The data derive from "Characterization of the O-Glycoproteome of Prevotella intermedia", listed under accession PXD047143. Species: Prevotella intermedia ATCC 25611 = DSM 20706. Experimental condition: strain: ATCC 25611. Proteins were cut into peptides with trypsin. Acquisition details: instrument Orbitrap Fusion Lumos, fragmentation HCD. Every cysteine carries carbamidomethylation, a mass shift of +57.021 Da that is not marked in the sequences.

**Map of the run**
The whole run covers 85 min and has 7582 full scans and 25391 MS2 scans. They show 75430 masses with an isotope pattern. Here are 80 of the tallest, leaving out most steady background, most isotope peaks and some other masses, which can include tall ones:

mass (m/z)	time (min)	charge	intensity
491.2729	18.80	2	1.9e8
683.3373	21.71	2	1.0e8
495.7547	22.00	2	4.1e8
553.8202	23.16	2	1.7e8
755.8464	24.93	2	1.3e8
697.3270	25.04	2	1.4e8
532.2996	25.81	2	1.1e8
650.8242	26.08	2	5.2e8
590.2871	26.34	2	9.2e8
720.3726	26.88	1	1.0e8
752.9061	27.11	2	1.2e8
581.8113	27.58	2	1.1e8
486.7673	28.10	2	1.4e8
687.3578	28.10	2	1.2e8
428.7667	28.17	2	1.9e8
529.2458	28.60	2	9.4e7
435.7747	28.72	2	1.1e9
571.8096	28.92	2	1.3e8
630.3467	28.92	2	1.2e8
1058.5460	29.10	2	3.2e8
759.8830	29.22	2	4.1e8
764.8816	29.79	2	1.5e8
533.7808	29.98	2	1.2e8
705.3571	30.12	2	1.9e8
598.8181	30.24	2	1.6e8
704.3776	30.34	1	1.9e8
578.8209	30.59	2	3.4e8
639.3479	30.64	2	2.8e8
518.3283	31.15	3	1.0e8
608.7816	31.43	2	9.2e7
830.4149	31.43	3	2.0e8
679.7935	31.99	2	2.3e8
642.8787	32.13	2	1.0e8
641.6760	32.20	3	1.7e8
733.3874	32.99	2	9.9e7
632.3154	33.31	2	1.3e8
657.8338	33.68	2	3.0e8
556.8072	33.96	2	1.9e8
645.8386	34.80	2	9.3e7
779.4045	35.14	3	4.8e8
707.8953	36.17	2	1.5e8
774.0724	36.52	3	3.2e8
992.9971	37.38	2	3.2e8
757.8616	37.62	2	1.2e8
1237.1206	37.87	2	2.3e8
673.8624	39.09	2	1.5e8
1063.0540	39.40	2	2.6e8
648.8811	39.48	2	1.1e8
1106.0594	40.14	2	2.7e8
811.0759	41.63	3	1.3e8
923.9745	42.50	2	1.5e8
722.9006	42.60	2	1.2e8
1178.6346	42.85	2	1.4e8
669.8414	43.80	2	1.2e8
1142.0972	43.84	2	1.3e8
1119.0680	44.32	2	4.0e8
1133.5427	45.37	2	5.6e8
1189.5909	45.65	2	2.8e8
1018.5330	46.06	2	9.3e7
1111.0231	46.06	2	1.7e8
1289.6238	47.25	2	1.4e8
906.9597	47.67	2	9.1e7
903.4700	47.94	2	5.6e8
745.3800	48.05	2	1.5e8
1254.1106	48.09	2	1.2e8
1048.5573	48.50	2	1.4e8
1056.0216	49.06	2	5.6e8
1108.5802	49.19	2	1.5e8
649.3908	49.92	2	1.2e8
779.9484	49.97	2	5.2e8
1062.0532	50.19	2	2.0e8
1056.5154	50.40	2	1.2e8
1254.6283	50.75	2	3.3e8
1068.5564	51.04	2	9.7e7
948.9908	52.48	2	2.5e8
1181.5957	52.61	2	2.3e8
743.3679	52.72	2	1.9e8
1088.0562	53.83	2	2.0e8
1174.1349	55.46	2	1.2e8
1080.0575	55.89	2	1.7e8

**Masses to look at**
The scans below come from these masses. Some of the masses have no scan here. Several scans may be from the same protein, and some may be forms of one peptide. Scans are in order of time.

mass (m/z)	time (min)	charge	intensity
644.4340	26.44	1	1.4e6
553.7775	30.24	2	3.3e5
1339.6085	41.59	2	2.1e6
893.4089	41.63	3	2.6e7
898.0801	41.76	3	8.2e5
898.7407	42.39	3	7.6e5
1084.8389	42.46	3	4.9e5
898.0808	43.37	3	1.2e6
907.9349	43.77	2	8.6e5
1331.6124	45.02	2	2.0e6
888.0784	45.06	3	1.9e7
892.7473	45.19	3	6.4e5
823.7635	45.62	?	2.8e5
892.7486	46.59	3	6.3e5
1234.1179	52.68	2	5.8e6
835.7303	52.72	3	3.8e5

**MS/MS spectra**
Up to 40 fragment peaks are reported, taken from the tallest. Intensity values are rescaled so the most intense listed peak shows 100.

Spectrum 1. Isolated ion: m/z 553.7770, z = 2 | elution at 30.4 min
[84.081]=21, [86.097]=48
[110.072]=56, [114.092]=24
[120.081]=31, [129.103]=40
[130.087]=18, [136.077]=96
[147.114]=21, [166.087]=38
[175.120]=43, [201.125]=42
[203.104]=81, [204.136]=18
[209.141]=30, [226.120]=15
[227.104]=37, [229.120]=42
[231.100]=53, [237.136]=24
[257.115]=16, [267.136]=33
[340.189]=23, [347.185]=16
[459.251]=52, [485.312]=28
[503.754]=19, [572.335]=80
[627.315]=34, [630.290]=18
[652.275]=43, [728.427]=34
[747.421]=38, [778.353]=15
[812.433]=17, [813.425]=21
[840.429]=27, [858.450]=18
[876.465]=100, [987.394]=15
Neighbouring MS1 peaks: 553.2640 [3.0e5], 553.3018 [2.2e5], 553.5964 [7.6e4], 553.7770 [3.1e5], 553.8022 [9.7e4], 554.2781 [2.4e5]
What it could be: {"TEENRPLTF": 0.99}
From: peptidylprolyl isomerase (CTM58_04850, A0A2M8TU74)
Annotation: imm L/I 86.097 | imm F 120.081 | y1 166.087 | a2 203.104 | b2 231.100 | y2 267.136 | b5 630.290 | y6 747.421 | a7 812.433 | b7 840.429 | y7-H2O 858.450 | y7 876.465

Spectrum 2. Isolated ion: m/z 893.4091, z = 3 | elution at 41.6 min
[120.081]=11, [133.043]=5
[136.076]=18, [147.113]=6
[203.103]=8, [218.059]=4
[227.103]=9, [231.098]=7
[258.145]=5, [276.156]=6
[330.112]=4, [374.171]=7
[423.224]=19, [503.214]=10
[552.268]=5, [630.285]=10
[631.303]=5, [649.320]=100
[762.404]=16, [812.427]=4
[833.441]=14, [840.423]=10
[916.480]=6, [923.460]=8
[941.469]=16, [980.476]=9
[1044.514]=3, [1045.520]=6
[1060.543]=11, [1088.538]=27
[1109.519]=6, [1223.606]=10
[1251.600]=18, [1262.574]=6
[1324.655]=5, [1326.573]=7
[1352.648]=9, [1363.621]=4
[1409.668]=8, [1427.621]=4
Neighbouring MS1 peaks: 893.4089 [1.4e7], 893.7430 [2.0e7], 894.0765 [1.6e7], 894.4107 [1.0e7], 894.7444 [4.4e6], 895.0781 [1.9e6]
Compared with scan 1, the neutral mass is about 1571.67 Da heavier. The peaks in common include scan 1's b2, b5 and b7.
What it could be: {"TEENRPLTFYTGCEM[Oxidation]ALPEFEK": 0.99}
From: peptidylprolyl isomerase (CTM58_04850, A0A2M8TU74)
Annotation: imm F 120.081 | imm C(cam) 133.043 | imm Y 136.076 | y1 147.113 | a2 203.103 | int GC 218.059 | int PE 227.103 | b2 231.098 | y2-H2O 258.145 | y2 276.156 | int PEF 374.171 | y3 423.224 | int PEFE 503.214 | y4 552.268 | b5 630.285 | y5-H2O 631.303 | y5 649.320 | y6 762.404 | a7 812.427 | y7 833.441 | b7 840.423 | y8-CH4SO 916.480 | b8-H2O 923.460 | b8 941.469 | y8 980.476 | y9-CH4SO 1045.520 | a9 1060.543 | b9 1088.538 | y9 1109.519 | a10 1223.606 | b10 1251.600 | y11-CH4SO 1262.574 | a11 1324.655 | y11 1326.573 | b11 1352.648 | y12-CH4SO 1363.621 | b12 1409.668 | y12 1427.621

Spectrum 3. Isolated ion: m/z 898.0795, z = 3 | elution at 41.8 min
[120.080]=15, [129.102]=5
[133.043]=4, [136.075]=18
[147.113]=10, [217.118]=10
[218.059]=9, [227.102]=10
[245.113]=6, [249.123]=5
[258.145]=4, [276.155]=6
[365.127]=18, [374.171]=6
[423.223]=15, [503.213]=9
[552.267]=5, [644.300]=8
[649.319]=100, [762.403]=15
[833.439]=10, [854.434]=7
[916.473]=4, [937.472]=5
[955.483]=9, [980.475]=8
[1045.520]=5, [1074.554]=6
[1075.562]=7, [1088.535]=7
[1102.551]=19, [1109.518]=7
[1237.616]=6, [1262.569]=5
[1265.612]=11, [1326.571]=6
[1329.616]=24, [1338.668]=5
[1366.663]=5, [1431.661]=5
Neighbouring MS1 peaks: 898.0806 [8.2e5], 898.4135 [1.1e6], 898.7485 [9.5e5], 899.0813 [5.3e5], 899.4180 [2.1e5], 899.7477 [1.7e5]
Against scan 2, this peptide measures about 14.01 Da heavier. Recurring here: that scan's y3, y4, y5, y6, y7, y8, y9 and y11. Shifted by that mass: scan 2's b2 to 245.113, b5 to 644.300, b7 to 854.434, b8 to 955.483, b9 to 1102.551.
What it could be: {"TE[Methyl]ENRPLTFYTGCEM[Oxidation]ALPEFEK": 0.85, "another sequence or form": 0.15}
From: peptidylprolyl isomerase (CTM58_04850, A0A2M8TU74)
Annotation: imm F 120.080 | y1-H2O 129.102 | imm C(cam) 133.043 | imm Y 136.075 | y1 147.113 | a2 217.118 | int GC 218.059 | b2-H2O 227.102 | b2 245.113 | int TF 249.123 | y2-H2O 258.145 | y2 276.155 | int PEF 374.171 | y3 423.223 | int PEFE 503.213 | y4 552.267 | b5 644.300 | y5 649.319 | y6 762.403 | y7 833.439 | b7 854.434 | y8-CH4SO 916.473 | b8-H2O 937.472 | b8 955.483 | y8 980.475 | y9-CH4SO 1045.520 | a9 1074.554 | a9 isotope 1075.562 | b9 1102.551 | y9 1109.518 | a10 1237.616 | y11-CH4SO 1262.569 | b10 1265.612 | y11 1326.571 | a11 1338.668 | b11 1366.663

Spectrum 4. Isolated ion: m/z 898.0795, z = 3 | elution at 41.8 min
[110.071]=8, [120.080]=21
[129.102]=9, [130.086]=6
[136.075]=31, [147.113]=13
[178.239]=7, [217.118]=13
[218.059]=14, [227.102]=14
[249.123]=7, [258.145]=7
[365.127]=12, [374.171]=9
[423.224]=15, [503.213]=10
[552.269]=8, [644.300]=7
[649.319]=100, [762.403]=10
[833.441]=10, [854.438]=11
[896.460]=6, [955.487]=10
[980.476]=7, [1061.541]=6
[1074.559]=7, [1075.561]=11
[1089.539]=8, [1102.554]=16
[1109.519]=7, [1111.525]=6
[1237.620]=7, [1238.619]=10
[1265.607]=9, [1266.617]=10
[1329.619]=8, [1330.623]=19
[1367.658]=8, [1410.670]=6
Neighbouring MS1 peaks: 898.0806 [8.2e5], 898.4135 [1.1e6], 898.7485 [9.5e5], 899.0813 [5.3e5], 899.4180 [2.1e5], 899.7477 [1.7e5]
The same precursor as scan 3 and at about the same time. Shared peaks include that scan's y1, y3, y4, y5, y6, y7, y8 and y9.
What it could be: {"TE[Methyl]ENRPLTFYTGCEM[Oxidation]ALPEFEK": 0.70, "TEE[Methyl]NRPLTFYTGCEM[Oxidation]ALPEFEK": 0.15, "another sequence or form": 0.15}
Same sequence; the site is what is uncertain.
From: peptidylprolyl isomerase (CTM58_04850, A0A2M8TU74)
Annotation for the leading candidate: imm F 120.080 | y1-H2O 129.102 | y1-NH3 130.086 | imm Y 136.075 | y1 147.113 | a2 217.118 | int GC 218.059 | b2-H2O 227.102 | int TF 249.123 | y2-H2O 258.145 | int PEF 374.171 | y3 423.224 | int PEFE 503.213 | y4 552.269 | b5 644.300 | y5 649.319 | y6 762.403 | y7 833.441 | b7 854.438 | b8 955.487 | y8 980.476 | a9 1074.559 | b9 1102.554 | y9 1109.519 | a10 1237.620 | a10 isotope 1238.619 | b10 1265.607 | b10 isotope 1266.617

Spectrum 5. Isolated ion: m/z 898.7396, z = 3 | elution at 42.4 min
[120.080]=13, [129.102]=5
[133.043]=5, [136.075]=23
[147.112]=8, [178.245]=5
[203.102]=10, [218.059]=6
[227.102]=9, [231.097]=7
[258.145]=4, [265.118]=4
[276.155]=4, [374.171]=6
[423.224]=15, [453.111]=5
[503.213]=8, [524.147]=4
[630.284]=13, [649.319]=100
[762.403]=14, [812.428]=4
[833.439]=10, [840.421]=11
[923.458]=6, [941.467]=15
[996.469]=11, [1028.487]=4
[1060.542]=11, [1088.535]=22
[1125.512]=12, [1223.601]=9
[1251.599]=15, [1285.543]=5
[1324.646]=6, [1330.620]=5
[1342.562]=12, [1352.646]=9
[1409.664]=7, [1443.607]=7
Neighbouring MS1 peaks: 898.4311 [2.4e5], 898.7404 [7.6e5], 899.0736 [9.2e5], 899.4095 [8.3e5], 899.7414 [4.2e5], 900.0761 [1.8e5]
Compared with scan 2, this peptide measures about 15.99 Da heavier. Recurring here: scan 2's b11, b12, y1, y2, y3, y5, y6 and y7. Shifted by that mass: scan 2's y8 to 996.469, y9 to 1125.512, y11 to 1342.562, y12 to 1443.607.
What it could be: {"TEENRPLTFYTGCEM[Dioxidation]ALPEFEK": 0.90}
From: peptidylprolyl isomerase (CTM58_04850, A0A2M8TU74)
Annotation: imm F 120.080 | y1-H2O 129.102 | imm C(cam) 133.043 | imm Y 136.075 | y1 147.112 | a2 203.102 | int GC 218.059 | int PE 227.102 | b2 231.097 | y2-H2O 258.145 | int YT 265.118 | y2 276.155 | int PEF 374.171 | y3 423.224 | int CEM[Dioxidation] 453.111 | int PEFE 503.213 | int CEM[Dioxidation]A 524.147 | b5 630.284 | y5 649.319 | y6 762.403 | a7 812.428 | y7 833.439 | b7 840.421 | b8-H2O 923.458 | b8 941.467 | y8 996.469 | a9 1060.542 | b9 1088.535 | y9 1125.512 | a10 1223.601 | b10 1251.599 | y10 1285.543 | a11 1324.646 | y11 1342.562 | b11 1352.646 | b12 1409.664 | y12 1443.607

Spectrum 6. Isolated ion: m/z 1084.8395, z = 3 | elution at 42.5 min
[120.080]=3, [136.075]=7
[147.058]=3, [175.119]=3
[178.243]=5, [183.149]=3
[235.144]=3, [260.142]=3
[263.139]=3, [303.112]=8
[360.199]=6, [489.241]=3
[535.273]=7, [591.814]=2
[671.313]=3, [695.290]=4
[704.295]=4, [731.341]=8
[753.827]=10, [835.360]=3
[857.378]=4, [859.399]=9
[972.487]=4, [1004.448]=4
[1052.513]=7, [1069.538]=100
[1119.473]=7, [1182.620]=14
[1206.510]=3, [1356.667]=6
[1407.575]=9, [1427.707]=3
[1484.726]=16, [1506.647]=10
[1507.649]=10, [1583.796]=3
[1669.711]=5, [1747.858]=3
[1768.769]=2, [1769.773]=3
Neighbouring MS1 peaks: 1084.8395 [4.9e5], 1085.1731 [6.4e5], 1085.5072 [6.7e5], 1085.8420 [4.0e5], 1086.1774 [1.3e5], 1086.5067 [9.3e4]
What it could be: {"AVFSHEGEFDSNNVYVGAM[Oxidation]IPLQNQEGQR": 0.90}
From: a variant or close relative of peptidylprolyl isomerase (CTM58_04850, A0A2M8TU74)
Annotation: imm F 120.080 | imm Y 136.075 | y1 175.119 | int VY-CO 235.144 | int VY 263.139 | y3 360.199 | y4 489.241 | y9++ 535.273 | y10++ 591.814 | b6 671.313 | y6 731.341 | b8 857.378 | y7 859.399 | y8 972.487 | b9 1004.448 | y9-NH3 1052.513 | y9 1069.538 | b10 1119.473 | y10 1182.620 | b11 1206.510

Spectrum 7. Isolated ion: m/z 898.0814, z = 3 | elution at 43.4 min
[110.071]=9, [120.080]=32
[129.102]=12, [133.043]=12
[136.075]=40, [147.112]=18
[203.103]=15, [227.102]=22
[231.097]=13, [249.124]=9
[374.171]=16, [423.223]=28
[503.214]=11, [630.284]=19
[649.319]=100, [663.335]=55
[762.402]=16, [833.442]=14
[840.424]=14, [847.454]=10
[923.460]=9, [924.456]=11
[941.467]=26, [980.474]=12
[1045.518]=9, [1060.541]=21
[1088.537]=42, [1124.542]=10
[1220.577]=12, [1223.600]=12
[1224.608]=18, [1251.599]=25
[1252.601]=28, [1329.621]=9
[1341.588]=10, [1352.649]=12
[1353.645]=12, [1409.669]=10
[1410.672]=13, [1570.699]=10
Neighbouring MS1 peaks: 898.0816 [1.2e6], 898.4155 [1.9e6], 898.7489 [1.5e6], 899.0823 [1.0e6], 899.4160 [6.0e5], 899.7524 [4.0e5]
What it could be: {"TEENRPLTFYTGCEMALPEFER as its M+2 isotope": 0.90}
From: a variant or close relative of peptidylprolyl isomerase (CTM58_04850, A0A2M8TU74)
Annotation: imm F 120.080 | imm C(cam) 133.043 | imm Y 136.075 | a2 203.103 | b2 231.097 | int PEF 374.171 | int PEFE 503.214 | b5 630.284 | b7 840.424 | b8-H2O 923.460 | b8-H2O isotope 924.456 | b8 941.467 | a9 1060.541 | b9 1088.537 | a10 1223.600 | a10 isotope 1224.608 | b10 1251.599 | b10 isotope 1252.601 | b11 1352.649 | b11 isotope 1353.645 | b12 1409.669 | b12 isotope 1410.672

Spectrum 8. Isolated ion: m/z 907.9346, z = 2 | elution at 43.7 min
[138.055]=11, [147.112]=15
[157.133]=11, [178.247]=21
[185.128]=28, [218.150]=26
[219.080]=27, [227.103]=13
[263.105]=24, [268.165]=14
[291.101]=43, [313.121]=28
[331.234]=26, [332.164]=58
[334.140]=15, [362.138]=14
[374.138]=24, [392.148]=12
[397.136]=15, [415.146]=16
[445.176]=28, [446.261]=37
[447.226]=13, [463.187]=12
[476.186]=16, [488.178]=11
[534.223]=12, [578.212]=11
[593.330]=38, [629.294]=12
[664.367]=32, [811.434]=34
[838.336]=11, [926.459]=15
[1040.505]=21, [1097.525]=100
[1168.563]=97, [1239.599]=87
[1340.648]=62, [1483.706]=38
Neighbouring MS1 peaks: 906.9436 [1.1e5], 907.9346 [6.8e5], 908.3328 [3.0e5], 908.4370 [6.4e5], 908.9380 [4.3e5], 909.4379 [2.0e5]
What it could be: {"IAMETATGNDFAFDLAK": 0.60, "IAMETTAGNDFAFDLAK": 0.40}
The order of two neighbouring residues is in doubt.
From: a variant or close relative of peptidylprolyl isomerase (CTM58_04850, A0A2M8TU74), if the peptide is right
Annotation for the leading candidate: y1 147.112 | a2 157.133 | b2 185.128 | y2 218.150 | y3 331.234 | int DFA 334.140 | int MET 362.138 | y4 446.261 | int AFDL 447.226 | y5 593.330 | y6 664.367 | y7 811.434 | y8 926.459 | y9 1040.505 | y10 1097.525

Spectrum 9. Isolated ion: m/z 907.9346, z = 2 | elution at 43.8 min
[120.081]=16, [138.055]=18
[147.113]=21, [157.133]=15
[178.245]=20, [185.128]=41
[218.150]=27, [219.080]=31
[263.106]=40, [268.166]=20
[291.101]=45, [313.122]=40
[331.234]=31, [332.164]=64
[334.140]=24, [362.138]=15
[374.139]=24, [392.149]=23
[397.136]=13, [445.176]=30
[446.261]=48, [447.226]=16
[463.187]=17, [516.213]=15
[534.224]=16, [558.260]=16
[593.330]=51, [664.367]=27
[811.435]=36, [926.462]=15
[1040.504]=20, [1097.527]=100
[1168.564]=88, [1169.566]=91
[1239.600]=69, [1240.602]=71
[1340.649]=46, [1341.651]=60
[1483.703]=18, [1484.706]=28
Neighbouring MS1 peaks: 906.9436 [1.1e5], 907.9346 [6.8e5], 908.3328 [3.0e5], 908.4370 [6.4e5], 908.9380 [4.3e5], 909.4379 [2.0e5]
What it could be: {"IAMETATGNDFAFDLAK": 0.95}
From: a variant or close relative of peptidylprolyl isomerase (CTM58_04850, A0A2M8TU74)
Annotation: imm F 120.081 | y1 147.113 | a2 157.133 | b2 185.128 | y2 218.150 | y3 331.234 | int DFA 334.140 | int MET 362.138 | y4 446.261 | int AFDL 447.226 | y5 593.330 | y6 664.367 | y7 811.435 | y8 926.462 | y9 1040.504 | y10 1097.527

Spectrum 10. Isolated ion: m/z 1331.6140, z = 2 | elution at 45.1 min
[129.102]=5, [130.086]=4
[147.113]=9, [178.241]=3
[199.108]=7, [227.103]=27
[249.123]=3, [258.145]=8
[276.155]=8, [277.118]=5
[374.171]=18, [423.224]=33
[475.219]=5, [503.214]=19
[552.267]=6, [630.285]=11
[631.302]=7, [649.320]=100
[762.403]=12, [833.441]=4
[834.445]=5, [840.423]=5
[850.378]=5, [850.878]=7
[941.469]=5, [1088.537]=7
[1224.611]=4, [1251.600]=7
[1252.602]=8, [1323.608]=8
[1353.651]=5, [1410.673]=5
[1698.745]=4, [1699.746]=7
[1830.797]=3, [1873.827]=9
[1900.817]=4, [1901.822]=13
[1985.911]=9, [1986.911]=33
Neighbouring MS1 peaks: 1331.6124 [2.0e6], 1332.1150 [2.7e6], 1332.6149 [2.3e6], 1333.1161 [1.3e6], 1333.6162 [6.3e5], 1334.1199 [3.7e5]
Against scan 2, the neutral mass is about 15.99 Da lighter. Recurring here: that scan's b10, y1, y2, y3, y4, y5, y6 and y7.
What it could be: {"TEENRPLTFYTGCEMALPEFEK": 0.99}
From: peptidylprolyl isomerase (CTM58_04850, A0A2M8TU74)
Annotation: y1-H2O 129.102 | y1-NH3 130.086 | y1 147.113 | int PE-CO 199.108 | int PE 227.103 | int TF 249.123 | y2-H2O 258.145 | y2 276.155 | int EF 277.118 | int PEF 374.171 | y3 423.224 | int PEFE 503.214 | y4 552.267 | b5 630.285 | y5-H2O 631.302 | y5 649.320 | y6 762.403 | y7 833.441 | b7 840.423 | b8 941.469 | b9 1088.537 | b10 1251.600 | b10 isotope 1252.602 | b14 1698.745 | b14 isotope 1699.746 | b16 1900.817

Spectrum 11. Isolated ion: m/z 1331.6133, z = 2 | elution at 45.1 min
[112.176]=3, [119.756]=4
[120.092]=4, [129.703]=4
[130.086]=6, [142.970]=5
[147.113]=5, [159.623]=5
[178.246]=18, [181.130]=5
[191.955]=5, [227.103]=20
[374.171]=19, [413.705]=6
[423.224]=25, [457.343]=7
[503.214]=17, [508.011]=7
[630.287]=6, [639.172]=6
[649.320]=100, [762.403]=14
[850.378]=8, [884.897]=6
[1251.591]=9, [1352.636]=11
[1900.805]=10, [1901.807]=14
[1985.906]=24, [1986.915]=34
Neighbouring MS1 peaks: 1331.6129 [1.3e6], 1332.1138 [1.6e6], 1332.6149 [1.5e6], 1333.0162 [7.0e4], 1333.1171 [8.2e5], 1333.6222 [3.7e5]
Same precursor as scan 10 and at about the same time. The peaks in common include scan 10's b5, b10, b16, y1, y3, y5 and y6.
What it could be: {"TEENRPLTFYTGCEMALPEFEK": 0.90}
From: peptidylprolyl isomerase (CTM58_04850, A0A2M8TU74)
Annotation: y1-NH3 130.086 | y1 147.113 | int PE 227.103 | int PEF 374.171 | y3 423.224 | int PEFE 503.214 | b5 630.287 | y5 649.320 | y6 762.403 | b10 1251.591 | b11 1352.636 | b16 1900.805 | b16 isotope 1901.807

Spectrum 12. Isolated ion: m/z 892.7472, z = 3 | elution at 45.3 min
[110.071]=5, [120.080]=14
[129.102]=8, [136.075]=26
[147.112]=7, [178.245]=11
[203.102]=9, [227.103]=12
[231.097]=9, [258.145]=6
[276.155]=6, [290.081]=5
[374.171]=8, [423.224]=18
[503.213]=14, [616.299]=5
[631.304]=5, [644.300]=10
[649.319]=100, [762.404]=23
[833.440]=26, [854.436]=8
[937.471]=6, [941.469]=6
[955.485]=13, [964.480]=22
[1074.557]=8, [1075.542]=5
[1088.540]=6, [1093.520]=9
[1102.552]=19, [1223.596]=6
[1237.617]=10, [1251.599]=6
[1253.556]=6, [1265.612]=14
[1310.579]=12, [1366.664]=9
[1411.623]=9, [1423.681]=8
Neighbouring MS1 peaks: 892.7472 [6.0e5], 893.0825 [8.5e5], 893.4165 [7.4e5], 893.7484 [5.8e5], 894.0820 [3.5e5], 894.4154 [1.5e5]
Compared with scan 10, this peptide measures about 14.01 Da heavier. Shared peaks include that scan's y1, y2, y3, y5, y6 and y7. Shifted by that mass: that scan's b5 to 644.300, b7 to 854.436, b8 to 955.485, b9 to 1102.552, b10 to 1265.612.
What it could be: {"TEE[Methyl]NRPLTFYTGCEMALPEFEK": 0.65, "TE[Methyl]ENRPLTFYTGCEMALPEFEK": 0.15, "another sequence or form": 0.20}
Same sequence; the site is what is uncertain.
From: peptidylprolyl isomerase (CTM58_04850, A0A2M8TU74)
Annotation for the leading candidate: imm F 120.080 | y1-H2O 129.102 | imm Y 136.075 | y1 147.112 | a2 203.102 | int PE 227.103 | b2 231.097 | y2-H2O 258.145 | y2 276.155 | int CE 290.081 | int PEF 374.171 | y3 423.224 | int PEFE 503.213 | y5-H2O 631.304 | b5 644.300 | y5 649.319 | y6 762.404 | y7 833.440 | b7 854.436 | b8-H2O 937.471 | b8 955.485 | y8 964.480 | a9 1074.557 | y9 1093.520 | b9 1102.552 | a10 1237.617 | y10 1253.556 | b10 1265.612 | y11 1310.579 | b11 1366.664 | y12 1411.623 | b12 1423.681

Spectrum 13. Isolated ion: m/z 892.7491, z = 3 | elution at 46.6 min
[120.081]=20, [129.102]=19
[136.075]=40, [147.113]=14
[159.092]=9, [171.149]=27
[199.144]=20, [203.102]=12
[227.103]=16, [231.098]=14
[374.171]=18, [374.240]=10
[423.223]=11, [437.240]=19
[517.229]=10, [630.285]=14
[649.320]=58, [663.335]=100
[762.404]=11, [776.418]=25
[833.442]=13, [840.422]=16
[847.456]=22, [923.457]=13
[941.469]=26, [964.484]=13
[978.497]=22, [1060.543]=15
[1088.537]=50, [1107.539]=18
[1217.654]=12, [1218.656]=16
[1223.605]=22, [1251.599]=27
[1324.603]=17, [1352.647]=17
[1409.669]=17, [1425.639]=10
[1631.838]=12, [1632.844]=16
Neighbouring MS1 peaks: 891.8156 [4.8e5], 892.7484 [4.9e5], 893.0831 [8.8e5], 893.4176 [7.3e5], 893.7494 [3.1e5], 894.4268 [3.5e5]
What it could be: {"TEENRPLTFYTGCE[Methyl]MALPEFEK": 0.30, "TEENRPLTFYTGCEMALPE[Methyl]FEK": 0.30, "TEENRPLTFYTGCEMALPEFE[Methyl]K": 0.25, "another sequence or form": 0.15}
Same sequence; the site is what is uncertain.
From: peptidylprolyl isomerase (CTM58_04850, A0A2M8TU74)
Annotation for the leading candidate: imm F 120.081 | y1-H2O 129.102 | imm Y 136.075 | y1 147.113 | a2 203.102 | int PE 227.103 | b2 231.098 | int PEF 374.171 | y3 423.223 | b5 630.285 | y5 649.320 | y6 762.404 | y7 833.442 | b7 840.422 | b8-H2O 923.457 | b8 941.469 | y8 964.484 | a9 1060.543 | b9 1088.537 | y9 1107.539 | a10 1223.605 | b10 1251.599 | y11 1324.603 | b11 1352.647 | b12 1409.669 | y12 1425.639

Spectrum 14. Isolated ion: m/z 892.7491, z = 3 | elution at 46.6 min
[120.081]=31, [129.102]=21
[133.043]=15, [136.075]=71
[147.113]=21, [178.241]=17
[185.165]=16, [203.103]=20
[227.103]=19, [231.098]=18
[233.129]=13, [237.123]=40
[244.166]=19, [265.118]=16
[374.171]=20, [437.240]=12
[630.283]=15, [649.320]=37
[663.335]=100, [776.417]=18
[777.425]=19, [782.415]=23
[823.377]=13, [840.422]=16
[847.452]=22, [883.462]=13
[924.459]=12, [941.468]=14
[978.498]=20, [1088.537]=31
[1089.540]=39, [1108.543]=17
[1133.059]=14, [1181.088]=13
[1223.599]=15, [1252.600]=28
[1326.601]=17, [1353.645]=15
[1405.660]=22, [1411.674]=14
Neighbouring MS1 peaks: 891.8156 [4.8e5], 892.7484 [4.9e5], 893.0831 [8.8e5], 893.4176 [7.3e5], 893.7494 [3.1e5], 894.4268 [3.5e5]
Compared with scan 10, the neutral mass is about 14.01 Da heavier. Recurring here: that scan's b5, b7, b8, b9 and y1. Shifted by that mass: scan 10's y3 to 437.240, y5 to 663.335, y6 to 776.417, y7 to 847.452.
What it could be: {"TEENRPLTFYTGCEMALPEFE[Methyl]K": 0.85, "another sequence or form": 0.15}
From: peptidylprolyl isomerase (CTM58_04850, A0A2M8TU74)
Annotation: imm F 120.081 | y1-H2O 129.102 | imm C(cam) 133.043 | imm Y 136.075 | y1 147.113 | a2 203.103 | int PE 227.103 | b2 231.098 | int YT-CO 237.123 | int YT 265.118 | int PEF 374.171 | y3 437.240 | b5 630.283 | y5 663.335 | y6 776.417 | b7 840.422 | y7 847.452 | b8 941.468 | y8 978.498 | b9 1088.537 | b9 isotope 1089.540

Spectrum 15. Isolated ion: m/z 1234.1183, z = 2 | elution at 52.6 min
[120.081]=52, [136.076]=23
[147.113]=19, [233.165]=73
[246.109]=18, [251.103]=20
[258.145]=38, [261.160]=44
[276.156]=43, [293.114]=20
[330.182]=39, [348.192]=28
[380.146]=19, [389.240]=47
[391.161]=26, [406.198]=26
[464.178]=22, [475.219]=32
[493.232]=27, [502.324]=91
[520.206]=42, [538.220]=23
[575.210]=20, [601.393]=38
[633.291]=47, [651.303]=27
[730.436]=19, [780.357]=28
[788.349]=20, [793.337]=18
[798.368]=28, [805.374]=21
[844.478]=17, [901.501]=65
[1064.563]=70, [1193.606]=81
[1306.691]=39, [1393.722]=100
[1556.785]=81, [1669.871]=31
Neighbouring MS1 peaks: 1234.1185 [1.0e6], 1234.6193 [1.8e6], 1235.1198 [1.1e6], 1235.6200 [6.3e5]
What it could be: {"FISASYELYSIEYGNEVLIEK": 0.99}
From: peptidylprolyl isomerase (CTM58_04850, A0A2M8TU74)
Annotation: imm F 120.081 | imm Y 136.076 | y1 147.113 | a2 233.165 | int SAS 246.109 | int SY 251.103 | y2-H2O 258.145 | b2 261.160 | y2 276.156 | int YE 293.114 | b3-H2O 330.182 | b3 348.192 | int SYE 380.146 | y3 389.240 | int YEL 406.198 | int EYGN 464.178 | int SYEL 493.232 | y4 502.324 | y5 601.393 | y6 730.436 | b7-H2O 780.357 | b7 798.368 | y7 844.478 | y8 901.501 | y9 1064.563 | y10 1193.606 | y11 1306.691 | y12 1393.722 | y13 1556.785 | y14 1669.871

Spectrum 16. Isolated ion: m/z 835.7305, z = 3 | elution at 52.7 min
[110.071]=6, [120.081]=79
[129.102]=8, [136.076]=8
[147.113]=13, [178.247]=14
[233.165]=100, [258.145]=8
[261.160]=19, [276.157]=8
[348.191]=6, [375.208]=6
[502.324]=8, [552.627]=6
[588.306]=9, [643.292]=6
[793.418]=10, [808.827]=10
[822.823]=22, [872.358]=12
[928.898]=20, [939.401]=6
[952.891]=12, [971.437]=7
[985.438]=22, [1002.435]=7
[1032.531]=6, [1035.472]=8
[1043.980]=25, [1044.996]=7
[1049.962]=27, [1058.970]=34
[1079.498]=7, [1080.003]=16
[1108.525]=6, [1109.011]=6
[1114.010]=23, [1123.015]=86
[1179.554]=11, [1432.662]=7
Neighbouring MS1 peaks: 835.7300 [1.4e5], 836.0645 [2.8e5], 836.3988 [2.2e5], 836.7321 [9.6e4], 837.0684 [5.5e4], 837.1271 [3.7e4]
What it could be: {"FISASYELYSIEYGNEVLIEK, carrying a calcium ion in place of two protons (+37.947 Da) at an undetermined site": 0.40, "another sequence or form": 0.60}
From: peptidylprolyl isomerase (CTM58_04850, A0A2M8TU74), if the peptide is right
Annotation: imm F 120.081 | y1-H2O 129.102 | imm Y 136.076 | y1 147.113 | a2 233.165 | y2-H2O 258.145 | b2 261.160 | y2 276.157 | b3 348.191 | y4 502.324 | y10-H2O++ 588.306 | y17-NH3++ 1035.472 | y17++ 1043.980 | y18++ 1079.498 | y18++ isotope 1080.003 | y19-H2O++ 1114.010 | y19++ 1123.015 | y20++ 1179.554

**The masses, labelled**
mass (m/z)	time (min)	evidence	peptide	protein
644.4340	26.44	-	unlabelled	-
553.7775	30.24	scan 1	TEENRPLTF	peptidylprolyl isomerase (A0A2M8TU74)
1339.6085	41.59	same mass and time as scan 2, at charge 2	TEENRPLTFYTGCEM[Oxidation]ALPEFEK	peptidylprolyl isomerase (A0A2M8TU74)
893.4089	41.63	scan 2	TEENRPLTFYTGCEM[Oxidation]ALPEFEK	peptidylprolyl isomerase (A0A2M8TU74)
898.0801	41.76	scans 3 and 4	TE[Methyl]ENRPLTFYTGCEM[Oxidation]ALPEFEK	peptidylprolyl isomerase (A0A2M8TU74)
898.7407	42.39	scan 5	TEENRPLTFYTGCEM[Dioxidation]ALPEFEK	peptidylprolyl isomerase (A0A2M8TU74)
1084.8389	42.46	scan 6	AVFSHEGEFDSNNVYVGAM[Oxidation]IPLQNQEGQR	a variant or close relative of peptidylprolyl isomerase (A0A2M8TU74)
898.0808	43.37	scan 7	TEENRPLTFYTGCEMALPEFER as its M+2 isotope	a variant or close relative of peptidylprolyl isomerase (A0A2M8TU74)
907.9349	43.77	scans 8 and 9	IAMETATGNDFAFDLAK	a variant or close relative of peptidylprolyl isomerase (A0A2M8TU74)
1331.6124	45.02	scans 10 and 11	TEENRPLTFYTGCEMALPEFEK	peptidylprolyl isomerase (A0A2M8TU74)
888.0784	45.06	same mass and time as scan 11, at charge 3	TEENRPLTFYTGCEMALPEFEK	peptidylprolyl isomerase (A0A2M8TU74)
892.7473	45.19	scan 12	TEE[Methyl]NRPLTFYTGCEMALPEFEK (site uncertain)	peptidylprolyl isomerase (A0A2M8TU74)
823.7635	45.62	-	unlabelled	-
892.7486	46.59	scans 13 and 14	TEENRPLTFYTGCEMALPEFE[Methyl]K	peptidylprolyl isomerase (A0A2M8TU74)
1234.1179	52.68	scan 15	FISASYELYSIEYGNEVLIEK	peptidylprolyl isomerase (A0A2M8TU74)
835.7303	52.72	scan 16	FISASYELYSIEYGNEVLIEK, carrying a calcium ion in place of two protons (+37.947 Da) at an undetermined site (only a guess)	peptidylprolyl isomerase (A0A2M8TU74), if the peptide is right

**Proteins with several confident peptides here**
- Scans 1, 2, 3, 4, 5, 6, 7, 9, 10, 11, 12, 13, 14 and 15: 6 peptides of peptidylprolyl isomerase (CTM58_04850, A0A2M8TU74) or of its close relatives. Scans 8 and 16 may belong here too.